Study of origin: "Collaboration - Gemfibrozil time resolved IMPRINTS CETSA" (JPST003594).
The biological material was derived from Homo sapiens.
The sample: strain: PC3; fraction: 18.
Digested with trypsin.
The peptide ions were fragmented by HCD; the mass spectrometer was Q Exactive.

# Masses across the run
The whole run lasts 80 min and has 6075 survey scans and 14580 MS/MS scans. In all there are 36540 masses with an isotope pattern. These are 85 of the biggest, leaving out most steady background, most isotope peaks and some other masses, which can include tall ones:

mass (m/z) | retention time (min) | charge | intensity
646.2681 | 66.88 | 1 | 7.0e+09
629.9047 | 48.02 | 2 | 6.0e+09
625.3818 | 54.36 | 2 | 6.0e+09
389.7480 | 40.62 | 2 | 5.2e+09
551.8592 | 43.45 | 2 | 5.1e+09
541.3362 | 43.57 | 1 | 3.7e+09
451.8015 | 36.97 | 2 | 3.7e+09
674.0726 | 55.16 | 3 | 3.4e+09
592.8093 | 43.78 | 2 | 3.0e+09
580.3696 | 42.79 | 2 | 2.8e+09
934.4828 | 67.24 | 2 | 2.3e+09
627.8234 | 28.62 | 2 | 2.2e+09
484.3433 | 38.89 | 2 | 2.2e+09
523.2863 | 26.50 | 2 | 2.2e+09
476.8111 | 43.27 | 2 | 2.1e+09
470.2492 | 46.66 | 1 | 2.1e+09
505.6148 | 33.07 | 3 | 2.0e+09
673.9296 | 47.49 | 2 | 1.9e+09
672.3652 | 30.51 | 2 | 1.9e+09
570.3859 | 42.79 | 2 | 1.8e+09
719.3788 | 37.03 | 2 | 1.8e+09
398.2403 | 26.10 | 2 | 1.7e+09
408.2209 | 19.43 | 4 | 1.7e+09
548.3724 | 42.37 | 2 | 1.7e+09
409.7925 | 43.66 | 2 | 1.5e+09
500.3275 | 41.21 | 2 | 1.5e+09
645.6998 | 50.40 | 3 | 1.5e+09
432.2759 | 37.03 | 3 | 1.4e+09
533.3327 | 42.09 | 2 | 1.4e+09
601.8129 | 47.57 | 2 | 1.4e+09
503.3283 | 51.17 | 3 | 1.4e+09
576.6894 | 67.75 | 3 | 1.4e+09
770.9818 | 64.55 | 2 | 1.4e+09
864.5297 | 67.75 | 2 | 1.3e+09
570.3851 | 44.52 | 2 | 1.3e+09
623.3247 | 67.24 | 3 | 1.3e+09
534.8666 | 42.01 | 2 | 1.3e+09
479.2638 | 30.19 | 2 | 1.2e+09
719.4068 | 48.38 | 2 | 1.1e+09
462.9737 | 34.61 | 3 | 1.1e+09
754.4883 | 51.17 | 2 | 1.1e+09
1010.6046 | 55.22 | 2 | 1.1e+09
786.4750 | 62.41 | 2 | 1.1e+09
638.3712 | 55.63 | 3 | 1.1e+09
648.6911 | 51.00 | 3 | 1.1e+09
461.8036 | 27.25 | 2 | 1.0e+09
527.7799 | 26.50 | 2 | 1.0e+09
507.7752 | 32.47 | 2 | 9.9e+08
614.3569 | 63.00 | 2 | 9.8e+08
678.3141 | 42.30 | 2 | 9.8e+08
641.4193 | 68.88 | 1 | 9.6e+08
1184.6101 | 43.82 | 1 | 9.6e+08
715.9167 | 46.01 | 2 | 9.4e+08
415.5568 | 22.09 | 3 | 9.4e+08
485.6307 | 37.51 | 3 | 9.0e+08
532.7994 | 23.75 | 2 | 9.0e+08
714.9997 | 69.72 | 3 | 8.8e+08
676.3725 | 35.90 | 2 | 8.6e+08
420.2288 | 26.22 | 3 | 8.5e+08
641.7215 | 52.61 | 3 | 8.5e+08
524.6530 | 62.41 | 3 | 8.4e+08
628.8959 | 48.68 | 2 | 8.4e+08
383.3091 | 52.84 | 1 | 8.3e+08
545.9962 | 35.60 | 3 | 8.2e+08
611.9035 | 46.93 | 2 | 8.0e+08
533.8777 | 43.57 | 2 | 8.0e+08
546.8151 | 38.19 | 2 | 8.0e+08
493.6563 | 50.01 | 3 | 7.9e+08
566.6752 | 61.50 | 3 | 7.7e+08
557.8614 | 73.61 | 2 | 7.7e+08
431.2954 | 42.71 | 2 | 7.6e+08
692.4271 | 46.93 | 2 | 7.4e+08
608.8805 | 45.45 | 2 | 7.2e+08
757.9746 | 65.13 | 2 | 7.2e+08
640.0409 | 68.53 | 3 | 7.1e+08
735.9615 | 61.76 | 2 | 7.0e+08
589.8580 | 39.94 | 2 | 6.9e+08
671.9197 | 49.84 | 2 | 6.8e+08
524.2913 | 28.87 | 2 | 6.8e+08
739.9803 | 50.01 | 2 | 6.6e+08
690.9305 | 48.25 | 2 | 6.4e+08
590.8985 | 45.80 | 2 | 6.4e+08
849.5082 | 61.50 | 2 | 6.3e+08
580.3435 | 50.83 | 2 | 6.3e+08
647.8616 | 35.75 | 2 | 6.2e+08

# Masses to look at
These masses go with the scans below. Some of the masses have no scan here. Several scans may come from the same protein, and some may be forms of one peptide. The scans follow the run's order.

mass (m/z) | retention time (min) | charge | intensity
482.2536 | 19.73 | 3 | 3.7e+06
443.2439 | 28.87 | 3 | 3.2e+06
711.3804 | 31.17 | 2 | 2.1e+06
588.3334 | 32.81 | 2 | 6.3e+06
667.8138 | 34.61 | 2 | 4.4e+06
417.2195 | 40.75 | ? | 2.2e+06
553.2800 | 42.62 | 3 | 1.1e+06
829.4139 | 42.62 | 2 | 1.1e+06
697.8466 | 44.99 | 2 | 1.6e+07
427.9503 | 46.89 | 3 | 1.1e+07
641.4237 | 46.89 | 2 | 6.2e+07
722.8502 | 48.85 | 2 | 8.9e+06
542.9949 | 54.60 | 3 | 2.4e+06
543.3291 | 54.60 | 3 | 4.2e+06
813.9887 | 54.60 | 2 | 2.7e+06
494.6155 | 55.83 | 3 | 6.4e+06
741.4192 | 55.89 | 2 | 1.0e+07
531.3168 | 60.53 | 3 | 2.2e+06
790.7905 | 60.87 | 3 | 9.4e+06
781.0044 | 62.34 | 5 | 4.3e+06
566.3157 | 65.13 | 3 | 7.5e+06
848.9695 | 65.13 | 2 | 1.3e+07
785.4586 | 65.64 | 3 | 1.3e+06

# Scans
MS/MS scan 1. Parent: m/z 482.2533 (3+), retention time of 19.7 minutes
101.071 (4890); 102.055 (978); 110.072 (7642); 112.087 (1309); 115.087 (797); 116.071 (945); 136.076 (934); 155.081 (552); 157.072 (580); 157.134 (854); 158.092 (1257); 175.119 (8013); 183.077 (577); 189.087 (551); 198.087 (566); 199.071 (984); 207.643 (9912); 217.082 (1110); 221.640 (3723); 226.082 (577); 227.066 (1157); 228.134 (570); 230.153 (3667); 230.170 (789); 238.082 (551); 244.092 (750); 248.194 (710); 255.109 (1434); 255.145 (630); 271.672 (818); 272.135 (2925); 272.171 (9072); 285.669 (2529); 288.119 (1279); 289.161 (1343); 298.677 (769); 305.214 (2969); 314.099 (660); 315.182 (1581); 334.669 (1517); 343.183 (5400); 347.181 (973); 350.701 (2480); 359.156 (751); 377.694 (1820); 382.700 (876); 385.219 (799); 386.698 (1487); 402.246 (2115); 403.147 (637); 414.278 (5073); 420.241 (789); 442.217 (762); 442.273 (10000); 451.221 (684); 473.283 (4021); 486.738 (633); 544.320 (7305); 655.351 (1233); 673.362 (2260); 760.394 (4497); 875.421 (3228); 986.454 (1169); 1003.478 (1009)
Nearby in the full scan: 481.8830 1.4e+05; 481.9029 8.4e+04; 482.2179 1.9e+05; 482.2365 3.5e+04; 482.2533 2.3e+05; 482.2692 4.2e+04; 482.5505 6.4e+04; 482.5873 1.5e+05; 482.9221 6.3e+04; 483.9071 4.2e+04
Interpretation: [TMTpro]-HQDSEAAINR
Confidence: secure
Source protein: Ferritin heavy chain (FTH1, P02794)
Labelled peaks:
* 175.119 = y1
* 289.161 = y2
* 402.246 = y3
* 473.283 = y4
* 544.320 = y5
* 673.362 = y6
* 760.394 = y7
* 875.421 = y8
* 1003.478 = y9
* 442.273 = b1
* 221.640 = b1 2+
* 285.669 = b2 2+
* 343.183 = b3 2+
* 386.698 = b4 2+
* 451.221 = b5 2+
* 486.738 = b6 2+
* 158.092 = y1-NH3
* 272.135 = y2-NH3
* 385.219 = y3-NH3
* 655.351 = y6-H2O
* 986.454 = y9-NH3
* 334.669 = b3-NH3 2+
* 377.694 = b4-H2O 2+
* 442.217 = b5-H2O 2+
* 414.278 = a1
* 189.087 = int(SE-CO)
* 199.071 = int(SE-H2O)
* 217.082 = int(SE)
* 228.134 = int(IN)
* 244.092 = int(QD)
* 288.119 = int(SEA)
* 359.156 = int(SEAA)
* 403.147 = int(DSEA)
* 101.071 = imm(Q)
* 102.055 = imm(E)
* 110.072 = imm(H)
* 112.087 = imm(R-NH3)
* 305.214 = intact tag

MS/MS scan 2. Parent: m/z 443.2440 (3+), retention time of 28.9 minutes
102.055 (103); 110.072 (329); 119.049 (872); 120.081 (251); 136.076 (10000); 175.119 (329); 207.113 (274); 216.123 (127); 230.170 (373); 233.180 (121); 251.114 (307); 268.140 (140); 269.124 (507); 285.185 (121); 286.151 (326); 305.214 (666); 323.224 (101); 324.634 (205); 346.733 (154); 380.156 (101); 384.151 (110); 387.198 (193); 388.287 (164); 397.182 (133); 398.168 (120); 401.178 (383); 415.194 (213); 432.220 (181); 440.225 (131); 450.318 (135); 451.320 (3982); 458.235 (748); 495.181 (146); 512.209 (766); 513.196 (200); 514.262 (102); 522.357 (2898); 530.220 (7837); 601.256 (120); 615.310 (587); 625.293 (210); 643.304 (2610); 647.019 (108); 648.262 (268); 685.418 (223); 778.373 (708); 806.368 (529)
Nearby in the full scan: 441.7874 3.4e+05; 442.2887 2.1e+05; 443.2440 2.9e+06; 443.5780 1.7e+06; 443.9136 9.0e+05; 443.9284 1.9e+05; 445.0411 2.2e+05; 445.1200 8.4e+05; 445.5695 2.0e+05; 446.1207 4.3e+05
Interpretation: EREDLYAK[TMTpro]
Confidence: secure
Source protein: Early endosome antigen 1 (EEA1, Q15075)
Labelled peaks:
* 451.320 = y1
* 522.357 = y2
* 685.418 = y3
* 286.151 = b2
* 415.194 = b3
* 530.220 = b4
* 643.304 = b5
* 806.368 = b6
* 268.140 = b2-H2O
* 269.124 = b2-NH3
* 397.182 = b3-H2O
* 398.168 = b3-NH3
* 512.209 = b4-H2O
* 513.196 = b4-NH3
* 625.293 = b5-H2O
* 102.055 = a1
* 387.198 = a3
* 615.310 = a5
* 778.373 = a6
* 401.178 = int(RED)
* 514.262 = int(REDL)
* 136.076 = imm(Y)
* 305.214 = intact tag

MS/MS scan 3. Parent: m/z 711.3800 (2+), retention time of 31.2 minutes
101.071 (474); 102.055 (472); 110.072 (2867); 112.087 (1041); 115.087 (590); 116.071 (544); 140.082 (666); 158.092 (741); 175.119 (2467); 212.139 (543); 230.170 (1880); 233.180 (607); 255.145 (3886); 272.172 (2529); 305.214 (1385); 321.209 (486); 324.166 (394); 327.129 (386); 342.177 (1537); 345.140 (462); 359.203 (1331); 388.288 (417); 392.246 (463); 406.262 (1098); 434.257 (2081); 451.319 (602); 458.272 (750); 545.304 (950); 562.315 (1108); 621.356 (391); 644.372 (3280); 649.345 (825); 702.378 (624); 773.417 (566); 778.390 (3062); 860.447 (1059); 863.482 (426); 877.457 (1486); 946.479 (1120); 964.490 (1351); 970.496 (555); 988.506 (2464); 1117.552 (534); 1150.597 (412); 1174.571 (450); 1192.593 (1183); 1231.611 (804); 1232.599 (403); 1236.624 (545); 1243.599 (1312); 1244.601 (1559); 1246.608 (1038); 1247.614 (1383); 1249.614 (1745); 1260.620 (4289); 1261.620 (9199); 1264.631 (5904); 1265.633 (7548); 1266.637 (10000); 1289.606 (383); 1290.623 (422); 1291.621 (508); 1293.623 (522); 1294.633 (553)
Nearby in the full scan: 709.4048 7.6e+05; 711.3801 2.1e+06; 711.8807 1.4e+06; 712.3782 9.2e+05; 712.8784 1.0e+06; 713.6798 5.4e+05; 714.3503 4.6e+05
Interpretation: [TMTpro]-EQSEVSVSPR
Confidence: secure
Source protein: Arginine/serine-rich coiled-coil protein 2 (RSRC2, Q7L4I2)
Labelled peaks:
* 175.119 = y1
* 272.172 = y2
* 359.203 = y3
* 458.272 = y4
* 545.304 = y5
* 644.372 = y6
* 773.417 = y7
* 860.447 = y8
* 988.506 = y9
* 434.257 = b1
* 562.315 = b2
* 649.345 = b3
* 778.390 = b4
* 877.457 = b5
* 964.490 = b6
* 1150.597 = b8
* 158.092 = y1-NH3
* 255.145 = y2-NH3
* 342.177 = y3-NH3
* 970.496 = y9-H2O
* 946.479 = b6-H2O
* 406.262 = a1
* 621.356 = a3
* 702.378 = prec-H2O 2+
* 327.129 = int(QSE-H2O)
* 345.140 = int(QSE)
* 101.071 = imm(Q)
* 102.055 = imm(E)
* 112.087 = imm(R-NH3)
* 305.214 = intact tag

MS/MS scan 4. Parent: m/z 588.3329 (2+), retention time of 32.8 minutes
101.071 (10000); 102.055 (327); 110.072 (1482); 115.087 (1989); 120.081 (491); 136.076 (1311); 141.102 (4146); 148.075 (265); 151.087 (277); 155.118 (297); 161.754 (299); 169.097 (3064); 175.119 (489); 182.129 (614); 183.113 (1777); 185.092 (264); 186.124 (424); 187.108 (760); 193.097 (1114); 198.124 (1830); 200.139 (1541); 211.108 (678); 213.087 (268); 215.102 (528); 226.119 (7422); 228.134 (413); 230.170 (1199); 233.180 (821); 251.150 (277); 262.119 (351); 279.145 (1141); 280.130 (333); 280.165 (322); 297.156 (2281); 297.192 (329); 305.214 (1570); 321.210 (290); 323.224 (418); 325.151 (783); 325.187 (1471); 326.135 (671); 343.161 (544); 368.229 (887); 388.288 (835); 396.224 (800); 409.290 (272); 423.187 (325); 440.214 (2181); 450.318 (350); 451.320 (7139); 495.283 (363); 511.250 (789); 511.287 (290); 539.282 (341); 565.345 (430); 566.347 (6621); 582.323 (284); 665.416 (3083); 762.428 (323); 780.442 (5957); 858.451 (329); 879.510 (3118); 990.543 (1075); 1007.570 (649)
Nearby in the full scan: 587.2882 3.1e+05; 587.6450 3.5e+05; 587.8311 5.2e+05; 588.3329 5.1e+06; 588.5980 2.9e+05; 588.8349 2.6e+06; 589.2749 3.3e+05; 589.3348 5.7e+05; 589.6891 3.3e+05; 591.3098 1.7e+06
Interpretation: APQVDVDK[TMTpro]
Confidence: secure
Source protein: Glycine--tRNA ligase (GARS1, P41250)
Labelled peaks:
* 451.320 = y1
* 566.347 = y2
* 665.416 = y3
* 780.442 = y4
* 879.510 = y5
* 1007.570 = y6
* 169.097 = b2
* 297.156 = b3
* 396.224 = b4
* 511.250 = b5
* 762.428 = y4-H2O
* 990.543 = y6-NH3
* 495.283 = y6-H2O 2+
* 151.087 = b2-H2O
* 279.145 = b3-H2O
* 280.130 = b3-NH3
* 141.102 = a2
* 368.229 = a4
* 187.108 = int(VD-CO)
* 198.124 = int(PQ-CO)
* 200.139 = int(QV-CO)
* 215.102 = int(VD)
* 226.119 = int(PQ)
* 228.134 = int(QV)
* 325.187 = int(PQV)
* 343.161 = int(QVD)
* 440.214 = int(PQVD)
* 539.282 = int(PQVDV)
* 101.071 = imm(Q)
* 305.214 = intact tag

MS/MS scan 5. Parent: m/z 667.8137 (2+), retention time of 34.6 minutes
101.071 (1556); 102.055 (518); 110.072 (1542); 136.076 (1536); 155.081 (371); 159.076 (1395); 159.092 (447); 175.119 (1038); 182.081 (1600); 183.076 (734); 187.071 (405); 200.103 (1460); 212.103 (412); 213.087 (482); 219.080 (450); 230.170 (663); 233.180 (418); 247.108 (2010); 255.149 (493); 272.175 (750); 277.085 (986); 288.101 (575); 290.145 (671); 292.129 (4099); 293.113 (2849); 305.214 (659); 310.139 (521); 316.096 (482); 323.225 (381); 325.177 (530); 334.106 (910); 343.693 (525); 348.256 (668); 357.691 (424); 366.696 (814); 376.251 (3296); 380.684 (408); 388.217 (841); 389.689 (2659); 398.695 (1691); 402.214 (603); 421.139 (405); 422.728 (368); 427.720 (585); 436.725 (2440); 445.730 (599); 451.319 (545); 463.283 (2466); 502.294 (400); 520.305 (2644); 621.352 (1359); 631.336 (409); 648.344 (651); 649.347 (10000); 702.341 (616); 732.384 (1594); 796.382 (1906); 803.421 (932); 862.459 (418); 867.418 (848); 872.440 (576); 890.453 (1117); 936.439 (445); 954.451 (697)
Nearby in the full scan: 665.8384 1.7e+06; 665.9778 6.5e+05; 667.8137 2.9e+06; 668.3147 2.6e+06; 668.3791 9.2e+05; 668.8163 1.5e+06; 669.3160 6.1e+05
Interpretation: [TMTpro]-ASGEM[Oxidation]ASAQY
Confidence: secure
Source protein: Ubiquitin carboxyl-terminal hydrolase 14 (USP14, P54578)
Labelled peaks:
* 182.081 = y1
* 310.139 = y2
* 376.251 = b1
* 463.283 = b2
* 520.305 = b3
* 649.347 = b4
* 796.382 = b5
* 867.418 = b6
* 954.451 = b7
* 292.129 = y2-H2O
* 293.113 = y2-NH3
* 502.294 = b3-H2O
* 631.336 = b4-H2O
* 732.384 = b5-CH4SO
* 803.421 = b6-CH4SO
* 890.453 = b7-CH4SO
* 936.439 = b7-H2O
* 348.256 = a1
* 621.352 = a4
* 159.076 = int(AS)
* 187.071 = int(GE)
* 200.103 = int(AQ)
* 219.080 = int(M[Oxidation]A)
* 277.085 = int(EM[Oxidation])
* 316.096 = int(GEM[Oxidation]-H2O)
* 334.106 = int(GEM[Oxidation])
* 421.139 = int(SGEM[Oxidation])
* 101.071 = imm(Q)
* 102.055 = imm(E)
* 136.076 = imm(Y)
* 305.214 = intact tag

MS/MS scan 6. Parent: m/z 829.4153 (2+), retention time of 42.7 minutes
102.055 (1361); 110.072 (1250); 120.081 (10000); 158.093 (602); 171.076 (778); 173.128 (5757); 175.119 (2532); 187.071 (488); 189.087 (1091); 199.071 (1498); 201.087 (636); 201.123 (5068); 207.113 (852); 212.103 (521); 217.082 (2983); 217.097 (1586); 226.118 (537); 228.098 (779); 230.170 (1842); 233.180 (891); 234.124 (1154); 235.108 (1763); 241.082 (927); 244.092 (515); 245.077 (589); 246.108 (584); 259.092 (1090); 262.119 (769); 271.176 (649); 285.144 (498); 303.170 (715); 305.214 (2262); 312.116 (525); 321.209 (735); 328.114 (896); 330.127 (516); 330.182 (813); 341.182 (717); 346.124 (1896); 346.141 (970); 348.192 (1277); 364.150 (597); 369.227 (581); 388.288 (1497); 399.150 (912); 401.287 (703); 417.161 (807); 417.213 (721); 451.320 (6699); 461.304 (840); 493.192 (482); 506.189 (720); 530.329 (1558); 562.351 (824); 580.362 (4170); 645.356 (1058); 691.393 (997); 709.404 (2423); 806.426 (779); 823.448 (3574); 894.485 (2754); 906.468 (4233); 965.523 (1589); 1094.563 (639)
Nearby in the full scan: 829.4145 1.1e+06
Interpretation: SLFSEEAANEEK[TMTpro]
Confidence: secure
Source protein: Steroid receptor RNA activator 1 (SRA1, Q9HD15)
Labelled peaks:
* 451.320 = y1
* 580.362 = y2
* 709.404 = y3
* 823.448 = y4
* 894.485 = y5
* 965.523 = y6
* 1094.563 = y7
* 201.123 = b2
* 348.192 = b3
* 562.351 = y2-H2O
* 691.393 = y3-H2O
* 806.426 = y4-NH3
* 330.182 = b3-H2O
* 417.213 = b4-H2O
* 173.128 = a2
* 189.087 = int(SE-CO)
* 199.071 = int(SE-H2O)
* 201.087 = int(EA)
* 207.113 = int(FS-CO)
* 217.082 = int(SE)
* 217.097 = int(FS-H2O)
* 235.108 = int(FS)
* 241.082 = int(EE-H2O)
* 244.092 = int(NE)
* 259.092 = int(EE)
* 328.114 = int(SEE-H2O)
* 330.127 = int(EEA)
* 346.124 = int(SEE)
* 346.141 = int(FSE-H2O)
* 364.150 = int(FSE)
* 417.161 = int(SEEA)
* 493.192 = int(FSEE)
* 102.055 = imm(E)
* 120.081 = imm(F)
* 305.214 = intact tag

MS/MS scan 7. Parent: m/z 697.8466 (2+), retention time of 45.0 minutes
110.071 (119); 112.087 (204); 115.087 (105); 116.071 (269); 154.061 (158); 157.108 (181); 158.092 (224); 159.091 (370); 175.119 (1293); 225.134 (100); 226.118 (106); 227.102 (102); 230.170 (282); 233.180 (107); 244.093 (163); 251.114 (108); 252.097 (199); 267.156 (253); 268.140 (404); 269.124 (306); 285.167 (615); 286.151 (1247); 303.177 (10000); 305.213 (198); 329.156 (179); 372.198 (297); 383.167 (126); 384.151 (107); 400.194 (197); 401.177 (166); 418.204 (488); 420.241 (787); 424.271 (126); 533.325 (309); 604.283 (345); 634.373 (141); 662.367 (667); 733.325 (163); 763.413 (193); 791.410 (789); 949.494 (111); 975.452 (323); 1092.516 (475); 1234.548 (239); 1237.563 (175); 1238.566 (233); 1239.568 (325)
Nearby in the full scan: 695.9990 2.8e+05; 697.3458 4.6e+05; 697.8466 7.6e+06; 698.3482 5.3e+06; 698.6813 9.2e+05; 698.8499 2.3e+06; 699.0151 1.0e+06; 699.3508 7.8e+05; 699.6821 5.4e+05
Interpretation: [TMTpro]-DLSENNDQR
Confidence: uncertain
Other possibilities: [TMTpro]-DLESNNDQR, outside chance
Source protein: Golgi membrane protein 1 (GOLM1, Q8NBJ4), if the peptide is right
Labelled peaks (best match):
* 175.119 = y1
* 303.177 = y2
* 418.204 = y3
* 975.452 = y8
* 420.241 = b1
* 533.325 = b2
* 1092.516 = b7
* 157.108 = y1-H2O
* 158.092 = y1-NH3
* 285.167 = y2-H2O
* 286.151 = y2-NH3
* 400.194 = y3-H2O
* 401.177 = y3-NH3
* 244.093 = int(EN)
* 112.087 = imm(R-NH3)
* 305.213 = intact tag

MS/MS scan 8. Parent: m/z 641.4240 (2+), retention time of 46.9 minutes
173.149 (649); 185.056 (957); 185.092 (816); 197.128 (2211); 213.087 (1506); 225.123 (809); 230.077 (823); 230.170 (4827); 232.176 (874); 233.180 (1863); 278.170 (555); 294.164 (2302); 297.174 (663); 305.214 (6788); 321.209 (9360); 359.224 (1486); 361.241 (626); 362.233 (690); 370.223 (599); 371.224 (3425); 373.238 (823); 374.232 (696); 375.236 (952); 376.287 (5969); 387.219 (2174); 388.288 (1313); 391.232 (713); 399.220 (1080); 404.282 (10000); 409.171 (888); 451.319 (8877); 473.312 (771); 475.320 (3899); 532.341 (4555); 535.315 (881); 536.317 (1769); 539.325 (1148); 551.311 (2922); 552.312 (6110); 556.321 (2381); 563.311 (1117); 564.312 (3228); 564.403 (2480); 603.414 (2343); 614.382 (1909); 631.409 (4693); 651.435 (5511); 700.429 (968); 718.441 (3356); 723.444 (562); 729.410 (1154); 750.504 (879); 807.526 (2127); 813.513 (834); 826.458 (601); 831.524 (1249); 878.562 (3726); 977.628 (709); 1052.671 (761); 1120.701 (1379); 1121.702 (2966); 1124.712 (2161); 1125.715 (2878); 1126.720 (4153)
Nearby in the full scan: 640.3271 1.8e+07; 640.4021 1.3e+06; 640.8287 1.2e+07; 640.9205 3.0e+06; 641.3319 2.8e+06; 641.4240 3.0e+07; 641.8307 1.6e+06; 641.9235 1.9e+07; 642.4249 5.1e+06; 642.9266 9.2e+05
Interpretation: [TMTpro]-VAGVSLK[TMTpro]
Confidence: favoured
Other possibilities: [TMTpro]-VAGSVLK[TMTpro], outside chance
Labelled peaks (best match):
* 451.319 = y1
* 564.403 = y2
* 651.435 = y3
* 750.504 = y4
* 807.526 = y5
* 878.562 = y6
* 404.282 = b1
* 475.320 = b2
* 532.341 = b3
* 631.409 = b4
* 718.441 = b5
* 831.524 = b6
* 700.429 = b5-H2O
* 813.513 = b6-H2O
* 376.287 = a1
* 603.414 = a4
* 305.214 = intact tag

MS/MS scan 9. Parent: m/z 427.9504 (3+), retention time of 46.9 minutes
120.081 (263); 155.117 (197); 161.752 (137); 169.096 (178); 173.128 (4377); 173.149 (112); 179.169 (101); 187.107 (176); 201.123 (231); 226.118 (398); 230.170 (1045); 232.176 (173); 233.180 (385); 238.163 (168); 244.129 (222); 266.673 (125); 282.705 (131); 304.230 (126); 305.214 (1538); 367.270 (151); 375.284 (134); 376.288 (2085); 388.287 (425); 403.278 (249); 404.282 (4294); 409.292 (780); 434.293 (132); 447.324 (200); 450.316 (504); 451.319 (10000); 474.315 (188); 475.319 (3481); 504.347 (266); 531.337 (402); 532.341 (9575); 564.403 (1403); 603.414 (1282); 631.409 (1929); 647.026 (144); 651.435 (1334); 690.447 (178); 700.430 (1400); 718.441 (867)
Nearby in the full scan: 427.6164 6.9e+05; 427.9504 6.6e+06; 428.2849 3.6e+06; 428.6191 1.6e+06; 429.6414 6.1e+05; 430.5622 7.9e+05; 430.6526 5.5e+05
Interpretation: [TMTpro]-VAGVSLK[TMTpro]
Confidence: uncertain
Other possibilities: [TMTpro]-VAGSVLK[TMTpro], outside chance
Labelled peaks (best match):
* 451.319 = y1
* 564.403 = y2
* 282.705 = y2 2+
* 651.435 = y3
* 404.282 = b1
* 475.319 = b2
* 532.341 = b3
* 631.409 = b4
* 718.441 = b5
* 434.293 = y1-NH3
* 700.430 = b5-H2O
* 376.288 = a1
* 447.324 = a2
* 504.347 = a3
* 603.414 = a4
* 690.447 = a5
* 169.096 = int(VS-H2O)
* 173.128 = int(SL-CO)
* 187.107 = int(VS)
* 201.123 = int(SL)
* 226.118 = int(GVS-H2O)
* 244.129 = int(GVS)
* 305.214 = intact tag

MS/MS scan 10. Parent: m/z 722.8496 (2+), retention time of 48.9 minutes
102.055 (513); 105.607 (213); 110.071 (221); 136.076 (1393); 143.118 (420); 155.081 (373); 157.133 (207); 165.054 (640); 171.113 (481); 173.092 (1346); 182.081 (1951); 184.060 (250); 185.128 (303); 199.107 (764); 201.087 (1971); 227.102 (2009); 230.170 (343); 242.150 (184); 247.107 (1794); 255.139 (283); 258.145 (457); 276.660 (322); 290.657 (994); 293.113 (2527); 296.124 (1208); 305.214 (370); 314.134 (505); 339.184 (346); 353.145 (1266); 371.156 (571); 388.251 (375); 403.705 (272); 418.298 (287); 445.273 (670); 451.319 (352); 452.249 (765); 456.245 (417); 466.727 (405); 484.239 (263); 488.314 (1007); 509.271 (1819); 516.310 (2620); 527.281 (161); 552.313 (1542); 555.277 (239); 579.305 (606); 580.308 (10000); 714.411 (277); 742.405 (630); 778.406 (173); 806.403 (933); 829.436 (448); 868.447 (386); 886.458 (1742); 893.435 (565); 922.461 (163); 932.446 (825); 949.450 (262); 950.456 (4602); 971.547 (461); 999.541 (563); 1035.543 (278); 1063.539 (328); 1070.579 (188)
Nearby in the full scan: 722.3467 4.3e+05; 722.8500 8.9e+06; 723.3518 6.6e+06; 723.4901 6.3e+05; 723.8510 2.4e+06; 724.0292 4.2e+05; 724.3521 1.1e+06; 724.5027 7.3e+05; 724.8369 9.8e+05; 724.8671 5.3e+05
Interpretation: [TMTpro]-M[Oxidation]GAPESGLAEY
Confidence: secure
Source protein: Ferritin heavy chain (FTH1, P02794)
Labelled peaks:
* 182.081 = y1
* 452.249 = b1
* 509.271 = b2
* 580.308 = b3
* 806.403 = b5
* 893.435 = b6
* 950.456 = b7
* 1063.539 = b8
* 293.113 = y2-H2O
* 445.273 = b2-CH4SO
* 516.310 = b3-CH4SO
* 742.405 = b5-CH4SO
* 829.436 = b6-CH4SO
* 886.458 = b7-CH4SO
* 932.446 = b7-H2O
* 999.541 = b8-CH4SO
* 1070.579 = b9-CH4SO
* 552.313 = a3
* 778.406 = a5
* 922.461 = a7
* 1035.543 = a8
* 143.118 = int(GL-CO)
* 157.133 = int(LA-CO)
* 171.113 = int(GL)
* 173.092 = int(AE-CO)
* 185.128 = int(LA)
* 199.107 = int(PE-CO)
* 201.087 = int(AE)
* 227.102 = int(PE)
* 242.150 = int(GLA)
* 258.145 = int(SGL)
* 296.124 = int(PES-H2O)
* 314.134 = int(PES)
* 371.156 = int(PESG)
* 484.239 = int(PESGL)
* 555.277 = int(PESGLA)
* 102.055 = imm(E)
* 136.076 = imm(Y)
* 305.214 = intact tag

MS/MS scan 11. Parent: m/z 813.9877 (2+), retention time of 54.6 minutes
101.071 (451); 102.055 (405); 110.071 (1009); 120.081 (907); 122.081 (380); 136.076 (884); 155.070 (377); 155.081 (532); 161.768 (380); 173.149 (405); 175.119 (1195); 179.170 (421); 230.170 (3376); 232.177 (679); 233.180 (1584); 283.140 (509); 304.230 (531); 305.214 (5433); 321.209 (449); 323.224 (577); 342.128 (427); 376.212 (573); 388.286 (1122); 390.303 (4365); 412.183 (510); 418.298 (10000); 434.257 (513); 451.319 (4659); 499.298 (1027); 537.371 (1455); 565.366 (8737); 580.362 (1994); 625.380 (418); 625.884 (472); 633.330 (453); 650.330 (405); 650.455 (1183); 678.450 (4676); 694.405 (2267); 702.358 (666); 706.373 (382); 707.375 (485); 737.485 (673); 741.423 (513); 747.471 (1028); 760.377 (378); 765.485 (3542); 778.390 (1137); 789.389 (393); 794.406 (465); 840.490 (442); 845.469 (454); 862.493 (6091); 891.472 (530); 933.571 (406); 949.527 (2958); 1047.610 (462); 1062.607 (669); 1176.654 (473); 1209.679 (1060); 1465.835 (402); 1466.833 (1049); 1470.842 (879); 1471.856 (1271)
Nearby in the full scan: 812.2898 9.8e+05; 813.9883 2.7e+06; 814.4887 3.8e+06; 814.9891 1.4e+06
Interpretation: [TMTpro]-LFISPANEK[TMTpro]
Confidence: secure
Source protein: Coiled-coil domain-containing protein 174 (CCDC174, Q6PII3)
Labelled peaks:
* 451.319 = y1
* 580.362 = y2
* 694.405 = y3
* 862.493 = y5
* 949.527 = y6
* 1062.607 = y7
* 1209.679 = y8
* 418.298 = b1
* 565.366 = b2
* 678.450 = b3
* 765.485 = b4
* 933.571 = b6
* 1047.610 = b7
* 1176.654 = b8
* 845.469 = y5-NH3
* 747.471 = b4-H2O
* 390.303 = a1
* 537.371 = a2
* 650.455 = a3
* 737.485 = a4
* 283.140 = int(PAN)
* 412.183 = int(PANE)
* 102.055 = imm(E)
* 120.081 = imm(F)
* 305.214 = intact tag

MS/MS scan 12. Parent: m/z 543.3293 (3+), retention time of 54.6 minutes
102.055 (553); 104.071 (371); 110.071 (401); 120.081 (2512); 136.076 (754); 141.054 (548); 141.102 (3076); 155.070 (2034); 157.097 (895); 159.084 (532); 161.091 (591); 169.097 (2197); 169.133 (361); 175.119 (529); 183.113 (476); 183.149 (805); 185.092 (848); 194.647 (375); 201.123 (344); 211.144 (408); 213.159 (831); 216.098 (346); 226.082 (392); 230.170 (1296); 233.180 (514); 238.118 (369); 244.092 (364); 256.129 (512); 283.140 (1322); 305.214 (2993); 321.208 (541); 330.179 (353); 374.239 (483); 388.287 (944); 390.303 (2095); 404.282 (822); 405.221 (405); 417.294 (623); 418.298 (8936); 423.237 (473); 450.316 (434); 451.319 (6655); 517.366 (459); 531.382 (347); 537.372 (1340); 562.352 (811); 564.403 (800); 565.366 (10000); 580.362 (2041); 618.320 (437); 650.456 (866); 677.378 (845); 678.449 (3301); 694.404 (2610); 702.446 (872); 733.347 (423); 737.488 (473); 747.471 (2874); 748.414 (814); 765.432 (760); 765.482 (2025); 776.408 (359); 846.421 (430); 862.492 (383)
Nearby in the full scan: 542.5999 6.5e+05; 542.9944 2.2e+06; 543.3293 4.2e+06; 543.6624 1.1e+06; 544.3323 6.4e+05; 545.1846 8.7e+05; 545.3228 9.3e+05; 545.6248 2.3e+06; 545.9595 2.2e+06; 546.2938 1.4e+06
Interpretation: [TMTpro]-LFISPANEK[TMTpro] picked at isotope +1
Confidence: secure
Source protein: Coiled-coil domain-containing protein 174 (CCDC174, Q6PII3)
Labelled peaks:
* 451.319 = y1
* 580.362 = y2
* 694.404 = y3
* 862.492 = y5
* 418.298 = b1
* 565.366 = b2
* 678.449 = b3
* 765.482 = b4
* 562.352 = y2-H2O
* 677.378 = y3-NH3
* 748.414 = y4-NH3
* 423.237 = y5-NH3 2+
* 747.471 = b4-H2O
* 390.303 = a1
* 537.372 = a2
* 650.456 = a3
* 737.488 = a4
* 141.102 = int(PA-CO)
* 157.097 = int(SP-CO)
* 169.097 = int(PA)
* 183.113 = int(IS-H2O)
* 185.092 = int(SP)
* 201.123 = int(IS)
* 216.098 = int(NE-CO)
* 226.082 = int(NE-H2O)
* 238.118 = int(SPA-H2O)
* 244.092 = int(NE)
* 256.129 = int(SPA)
* 283.140 = int(PAN)
* 102.055 = imm(E)
* 120.081 = imm(F)
* 305.214 = intact tag

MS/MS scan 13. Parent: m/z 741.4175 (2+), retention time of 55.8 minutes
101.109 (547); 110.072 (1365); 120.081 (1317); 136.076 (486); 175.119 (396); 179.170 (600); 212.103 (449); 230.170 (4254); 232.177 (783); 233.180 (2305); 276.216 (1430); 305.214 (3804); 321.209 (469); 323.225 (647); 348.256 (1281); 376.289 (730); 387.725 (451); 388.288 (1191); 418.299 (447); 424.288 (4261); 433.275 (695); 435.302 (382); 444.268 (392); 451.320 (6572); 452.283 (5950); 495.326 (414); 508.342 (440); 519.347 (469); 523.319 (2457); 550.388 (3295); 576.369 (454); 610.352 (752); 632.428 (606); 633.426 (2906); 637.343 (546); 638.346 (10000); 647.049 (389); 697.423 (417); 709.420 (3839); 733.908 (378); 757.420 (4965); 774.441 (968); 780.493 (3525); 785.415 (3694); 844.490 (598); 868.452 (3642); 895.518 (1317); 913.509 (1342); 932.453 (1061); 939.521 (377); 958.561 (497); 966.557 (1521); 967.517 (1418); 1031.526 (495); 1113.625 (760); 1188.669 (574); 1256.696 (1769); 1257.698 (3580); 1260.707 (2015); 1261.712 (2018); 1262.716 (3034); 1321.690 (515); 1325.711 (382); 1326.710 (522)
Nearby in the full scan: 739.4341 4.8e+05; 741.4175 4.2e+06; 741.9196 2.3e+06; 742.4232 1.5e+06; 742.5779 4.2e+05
Interpretation: [TMTpro]-FADFM[Oxidation]VK[TMTpro]
Confidence: secure
Source protein: Glycine--tRNA ligase (GARS1, P41250)
Labelled peaks:
* 451.320 = y1
* 550.388 = y2
* 697.423 = y3
* 844.490 = y4
* 452.283 = b1
* 523.319 = b2
* 638.346 = b3
* 785.415 = b4
* 932.453 = b5
* 1031.526 = b6
* 633.426 = y3-CH4SO
* 780.493 = y4-CH4SO
* 895.518 = y5-CH4SO
* 966.557 = y6-CH4SO
* 868.452 = b5-CH4SO
* 967.517 = b6-CH4SO
* 424.288 = a1
* 495.326 = a2
* 610.352 = a3
* 757.420 = a4
* 709.420 = prec-CH4SO 2+
* 120.081 = imm(F)
* 305.214 = intact tag

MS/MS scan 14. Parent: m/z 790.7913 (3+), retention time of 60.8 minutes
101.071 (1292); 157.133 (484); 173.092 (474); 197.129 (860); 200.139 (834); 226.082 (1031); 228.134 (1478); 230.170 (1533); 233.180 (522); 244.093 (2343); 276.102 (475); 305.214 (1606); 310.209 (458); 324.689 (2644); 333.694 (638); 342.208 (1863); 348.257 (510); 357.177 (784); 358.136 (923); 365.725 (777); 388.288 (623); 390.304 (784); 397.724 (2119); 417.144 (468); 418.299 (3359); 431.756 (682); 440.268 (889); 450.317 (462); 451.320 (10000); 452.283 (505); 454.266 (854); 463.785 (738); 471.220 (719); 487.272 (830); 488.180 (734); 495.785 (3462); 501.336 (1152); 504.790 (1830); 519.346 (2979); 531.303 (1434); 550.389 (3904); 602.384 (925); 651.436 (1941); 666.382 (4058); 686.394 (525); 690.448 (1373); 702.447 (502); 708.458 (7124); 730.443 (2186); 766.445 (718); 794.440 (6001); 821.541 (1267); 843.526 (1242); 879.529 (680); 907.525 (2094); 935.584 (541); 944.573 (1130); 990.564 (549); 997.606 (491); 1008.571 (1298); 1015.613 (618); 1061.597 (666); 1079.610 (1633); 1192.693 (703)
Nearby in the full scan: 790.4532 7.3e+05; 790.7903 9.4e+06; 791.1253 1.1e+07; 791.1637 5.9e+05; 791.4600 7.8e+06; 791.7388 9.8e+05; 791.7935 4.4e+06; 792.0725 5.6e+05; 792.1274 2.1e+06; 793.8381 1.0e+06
Interpretation: [TMTpro]-LTM[Oxidation]QITALNENLGTVK[TMTpro]
Confidence: secure
Source protein: Early endosome antigen 1 (EEA1, Q15075)
Labelled peaks:
* 451.320 = y1
* 550.389 = y2
* 651.436 = y3
* 708.458 = y4
* 821.541 = y5
* 935.584 = y6
* 418.299 = b1
* 519.346 = b2
* 666.382 = b3
* 794.440 = b4
* 907.525 = b5
* 1008.571 = b6
* 1079.610 = b7
* 1192.693 = b8
* 690.448 = y4-H2O
* 501.336 = b2-H2O
* 602.384 = b3-CH4SO
* 730.443 = b4-CH4SO
* 843.526 = b5-CH4SO
* 944.573 = b6-CH4SO
* 990.564 = b6-H2O
* 1015.613 = b7-CH4SO
* 1061.597 = b7-H2O
* 390.304 = a1
* 766.445 = a4
* 879.529 = a5
* 173.092 = int(TA)
* 200.139 = int(LN-CO)
* 226.082 = int(NE-H2O)
* 228.134 = int(LN)
* 244.093 = int(NE)
* 276.102 = int(M[Oxidation]Q)
* 357.177 = int(LNE)
* 358.136 = int(NEN)
* 471.220 = int(LNEN)
* 101.071 = imm(Q)
* 305.214 = intact tag

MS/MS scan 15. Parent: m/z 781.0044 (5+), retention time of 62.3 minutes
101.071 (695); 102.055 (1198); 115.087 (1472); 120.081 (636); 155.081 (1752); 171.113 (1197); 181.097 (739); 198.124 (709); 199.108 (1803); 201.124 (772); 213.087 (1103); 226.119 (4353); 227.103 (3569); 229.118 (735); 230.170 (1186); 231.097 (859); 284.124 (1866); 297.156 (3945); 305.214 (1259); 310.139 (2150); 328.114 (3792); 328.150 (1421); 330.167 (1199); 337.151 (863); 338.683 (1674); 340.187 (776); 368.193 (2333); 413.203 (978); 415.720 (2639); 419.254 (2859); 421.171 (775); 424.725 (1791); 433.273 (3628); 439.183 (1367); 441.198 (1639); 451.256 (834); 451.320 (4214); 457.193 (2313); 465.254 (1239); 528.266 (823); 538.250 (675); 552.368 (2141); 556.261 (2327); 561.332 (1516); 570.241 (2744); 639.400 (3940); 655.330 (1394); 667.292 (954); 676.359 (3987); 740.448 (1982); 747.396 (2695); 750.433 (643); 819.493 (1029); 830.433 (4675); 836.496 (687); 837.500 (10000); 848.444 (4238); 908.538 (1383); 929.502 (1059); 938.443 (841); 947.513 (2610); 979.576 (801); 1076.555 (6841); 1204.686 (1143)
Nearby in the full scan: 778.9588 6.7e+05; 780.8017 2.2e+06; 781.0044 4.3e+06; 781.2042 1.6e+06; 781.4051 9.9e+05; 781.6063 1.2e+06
Interpretation: [TMTpro]-QQDATVEPETEVVGPELPDDLEPQAAPTSTK[TMTpro] picked at isotope +1
Confidence: secure
Source protein: DNA-directed RNA polymerase I subunit RPA34 (POLR1G, O15446)
Labelled peaks:
* 451.320 = y1
* 552.368 = y2
* 639.400 = y3
* 740.448 = y4
* 837.500 = y5
* 419.254 = y5 2+
* 908.538 = y6
* 979.576 = y7
* 1204.686 = y9
* 433.273 = b1
* 561.332 = b2
* 676.359 = b3
* 747.396 = b4
* 848.444 = b5
* 947.513 = b6
* 1076.555 = b7
* 819.493 = y5-H2O
* 830.433 = b5-H2O
* 929.502 = b6-H2O
* 155.081 = int(GP)
* 171.113 = int(PT-CO)
* 181.097 = int(PT-H2O)
* 198.124 = int(PQ-CO)
* 199.108 = int(PT)
* 201.124 = int(TV)
* 213.087 = int(PD)
* 226.119 = int(PQ)
* 227.103 = int(EP)
* 229.118 = int(VE)
* 231.097 = int(ET)
* 284.124 = int(GPE)
* 297.156 = int(PQA)
* 310.139 = int(PET-H2O)
* 328.114 = int(PDD)
* 328.150 = int(PET)
* 330.167 = int(TVE)
* 340.187 = int(PEL)
* 368.193 = int(PQAA)
* 441.198 = int(LPDD)
* 457.193 = int(EPET)
* 556.261 = int(PETEV)
* 570.241 = int(PDDLE)
* 655.330 = int(PETEVV)
* 667.292 = int(PELPDD)
* 101.071 = imm(Q)
* 102.055 = imm(E)
* 305.214 = intact tag

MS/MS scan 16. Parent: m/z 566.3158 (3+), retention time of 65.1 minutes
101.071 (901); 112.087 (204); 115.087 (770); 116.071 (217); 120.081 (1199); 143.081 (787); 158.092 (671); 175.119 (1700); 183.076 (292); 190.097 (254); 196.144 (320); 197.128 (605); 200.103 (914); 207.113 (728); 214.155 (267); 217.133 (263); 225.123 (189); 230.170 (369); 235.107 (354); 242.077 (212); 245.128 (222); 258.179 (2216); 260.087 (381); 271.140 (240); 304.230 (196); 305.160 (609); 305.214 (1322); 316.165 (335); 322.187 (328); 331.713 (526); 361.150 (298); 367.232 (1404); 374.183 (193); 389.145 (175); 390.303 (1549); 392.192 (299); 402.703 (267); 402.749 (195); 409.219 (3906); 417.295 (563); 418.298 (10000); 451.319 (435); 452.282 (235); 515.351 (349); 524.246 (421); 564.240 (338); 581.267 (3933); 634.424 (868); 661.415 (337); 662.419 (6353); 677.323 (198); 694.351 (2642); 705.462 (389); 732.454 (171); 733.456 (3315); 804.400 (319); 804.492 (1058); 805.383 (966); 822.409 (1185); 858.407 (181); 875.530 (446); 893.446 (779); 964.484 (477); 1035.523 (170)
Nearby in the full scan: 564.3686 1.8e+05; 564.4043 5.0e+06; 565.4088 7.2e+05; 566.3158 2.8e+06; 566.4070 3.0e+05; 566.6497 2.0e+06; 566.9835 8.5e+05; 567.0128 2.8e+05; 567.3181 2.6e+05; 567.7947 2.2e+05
Interpretation: [TMTpro]-LPFAAAQIGN[Deamidated]SFR
Confidence: secure
Source protein: Glycine--tRNA ligase (GARS1, P41250)
Labelled peaks:
* 175.119 = y1
* 322.187 = y2
* 409.219 = y3
* 524.246 = y4
* 581.267 = y5
* 694.351 = y6
* 822.409 = y7
* 893.446 = y8
* 964.484 = y9
* 1035.523 = y10
* 418.298 = b1
* 515.351 = b2
* 662.419 = b3
* 733.456 = b4
* 804.492 = b5
* 875.530 = b6
* 158.092 = y1-NH3
* 305.160 = y2-NH3
* 392.192 = y3-NH3
* 564.240 = y5-NH3
* 677.323 = y6-NH3
* 804.400 = y7-H2O
* 805.383 = y7-NH3
* 402.703 = y7-H2O 2+
* 390.303 = a1
* 634.424 = a3
* 705.462 = a4
* 115.087 = int(AA-CO)
* 143.081 = int(AA)
* 200.103 = int(AQ)
* 207.113 = int(SF-CO)
* 217.133 = int(PF-CO)
* 235.107 = int(SF)
* 242.077 = int(GN[Deamidated]S-H2O)
* 245.128 = int(PF)
* 260.087 = int(GN[Deamidated]S)
* 271.140 = int(AAQ)
* 316.165 = int(PFA)
* 101.071 = imm(Q)
* 112.087 = imm(R-NH3)
* 120.081 = imm(F)
* 305.214 = intact tag

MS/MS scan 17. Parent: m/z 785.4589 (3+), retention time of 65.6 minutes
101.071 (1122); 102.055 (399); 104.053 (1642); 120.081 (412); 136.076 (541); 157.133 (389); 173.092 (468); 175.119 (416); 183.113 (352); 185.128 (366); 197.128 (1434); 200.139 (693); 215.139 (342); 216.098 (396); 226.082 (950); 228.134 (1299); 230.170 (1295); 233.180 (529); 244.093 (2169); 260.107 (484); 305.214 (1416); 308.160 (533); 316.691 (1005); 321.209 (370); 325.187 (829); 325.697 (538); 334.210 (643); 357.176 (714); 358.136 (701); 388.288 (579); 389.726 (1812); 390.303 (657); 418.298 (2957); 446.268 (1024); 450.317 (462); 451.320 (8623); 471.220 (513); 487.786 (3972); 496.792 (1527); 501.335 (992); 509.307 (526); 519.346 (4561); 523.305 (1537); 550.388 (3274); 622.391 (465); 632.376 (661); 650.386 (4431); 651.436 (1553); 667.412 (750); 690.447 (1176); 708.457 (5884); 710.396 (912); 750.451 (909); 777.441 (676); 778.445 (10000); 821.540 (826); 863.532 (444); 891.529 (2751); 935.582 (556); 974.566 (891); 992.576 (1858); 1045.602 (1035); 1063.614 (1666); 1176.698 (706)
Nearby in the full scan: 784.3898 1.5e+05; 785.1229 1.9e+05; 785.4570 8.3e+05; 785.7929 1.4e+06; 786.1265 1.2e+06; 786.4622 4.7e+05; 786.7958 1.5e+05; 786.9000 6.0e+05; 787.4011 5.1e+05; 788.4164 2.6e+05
Relative to scan 14, this peptide measures about 16.00 Da lighter. Recurring here: scan 14's b1, b2, y1, y2, y3, y4, y5 and y6. Shifted by that mass: that scan's b3 to 650.386, b4 to 778.445, b5 to 891.529, b6 to 992.576, b7 to 1063.614.
Interpretation: [TMTpro]-LTMQITALNENLGTVK[TMTpro]
Confidence: secure
Source protein: Early endosome antigen 1 (EEA1, Q15075)
Labelled peaks:
* 451.320 = y1
* 550.388 = y2
* 651.436 = y3
* 708.457 = y4
* 821.540 = y5
* 935.582 = y6
* 418.298 = b1
* 519.346 = b2
* 650.386 = b3
* 778.445 = b4
* 891.529 = b5
* 992.576 = b6
* 1063.614 = b7
* 1176.698 = b8
* 690.447 = y4-H2O
* 501.335 = b2-H2O
* 632.376 = b3-H2O
* 974.566 = b6-H2O
* 1045.602 = b7-H2O
* 390.303 = a1
* 622.391 = a3
* 750.451 = a4
* 863.532 = a5
* 157.133 = int(AL-CO)
* 173.092 = int(TA)
* 185.128 = int(AL)
* 197.128 = int(IT-H2O)
* 200.139 = int(LN-CO)
* 215.139 = int(IT)
* 216.098 = int(NE-CO)
* 226.082 = int(NE-H2O)
* 228.134 = int(LN)
* 244.093 = int(NE)
* 260.107 = int(MQ)
* 357.176 = int(LNE)
* 358.136 = int(NEN)
* 471.220 = int(LNEN)
* 101.071 = imm(Q)
* 102.055 = imm(E)
* 104.053 = imm(M)
* 305.214 = intact tag

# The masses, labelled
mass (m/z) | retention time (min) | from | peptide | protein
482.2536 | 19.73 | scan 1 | [TMTpro]-HQDSEAAINR | FTH1
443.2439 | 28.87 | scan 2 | EREDLYAK[TMTpro] | EEA1
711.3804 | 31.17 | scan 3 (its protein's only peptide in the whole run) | [TMTpro]-EQSEVSVSPR | RSRC2 (rests on one peptide)
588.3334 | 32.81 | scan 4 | APQVDVDK[TMTpro] | GARS1
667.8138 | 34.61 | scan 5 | [TMTpro]-ASGEM[Oxidation]ASAQY | USP14
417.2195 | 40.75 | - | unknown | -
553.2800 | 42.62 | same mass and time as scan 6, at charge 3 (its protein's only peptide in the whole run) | SLFSEEAANEEK[TMTpro] | SRA1 (rests on one peptide)
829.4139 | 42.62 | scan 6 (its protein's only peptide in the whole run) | SLFSEEAANEEK[TMTpro] | SRA1 (rests on one peptide)
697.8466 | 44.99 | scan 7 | [TMTpro]-DLSENNDQR (uncertain) | GOLM1, if the peptide is right
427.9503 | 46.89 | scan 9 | [TMTpro]-VAGVSLK[TMTpro] (uncertain) | -
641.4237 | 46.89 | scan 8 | [TMTpro]-VAGVSLK[TMTpro] (uncertain) | -
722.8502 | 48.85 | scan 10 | [TMTpro]-M[Oxidation]GAPESGLAEY | FTH1
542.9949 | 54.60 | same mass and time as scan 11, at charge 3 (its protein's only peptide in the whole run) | [TMTpro]-LFISPANEK[TMTpro] | CCDC174 (rests on one peptide)
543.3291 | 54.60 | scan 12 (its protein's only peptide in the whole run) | [TMTpro]-LFISPANEK[TMTpro] picked at isotope +1 | CCDC174 (rests on one peptide)
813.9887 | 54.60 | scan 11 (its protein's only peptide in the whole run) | [TMTpro]-LFISPANEK[TMTpro] | CCDC174 (rests on one peptide)
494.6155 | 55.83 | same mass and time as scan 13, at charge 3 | [TMTpro]-FADFM[Oxidation]VK[TMTpro] | GARS1
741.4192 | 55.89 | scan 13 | [TMTpro]-FADFM[Oxidation]VK[TMTpro] | GARS1
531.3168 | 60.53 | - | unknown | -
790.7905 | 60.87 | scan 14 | [TMTpro]-LTM[Oxidation]QITALNENLGTVK[TMTpro] | EEA1
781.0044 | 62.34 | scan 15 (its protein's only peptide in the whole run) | [TMTpro]-QQDATVEPETEVVGPELPDDLEPQAAPTSTK[TMTpro] picked at isotope +1 | POLR1G (rests on one peptide)
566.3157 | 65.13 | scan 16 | [TMTpro]-LPFAAAQIGN[Deamidated]SFR | GARS1
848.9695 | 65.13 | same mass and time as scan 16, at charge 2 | [TMTpro]-LPFAAAQIGN[Deamidated]SFR | GARS1
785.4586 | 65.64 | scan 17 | [TMTpro]-LTMQITALNENLGTVK[TMTpro] | EEA1

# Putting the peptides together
- Scans 1 and 10: 2 peptides of Ferritin heavy chain (FTH1, P02794). These scans cover residues 14-23 and 159-169 of its 183 residues.
- Scans 2, 14 and 17: 2 peptides of Early endosome antigen 1 (EEA1, Q15075). These scans cover residues 545-552 and 1239-1254 of its 1411 residues.
- Scans 4, 13 and 16: 3 peptides of Glycine--tRNA ligase (GARS1, P41250). These scans cover residues 86-93, 198-204 and 319-331 of its 739 residues.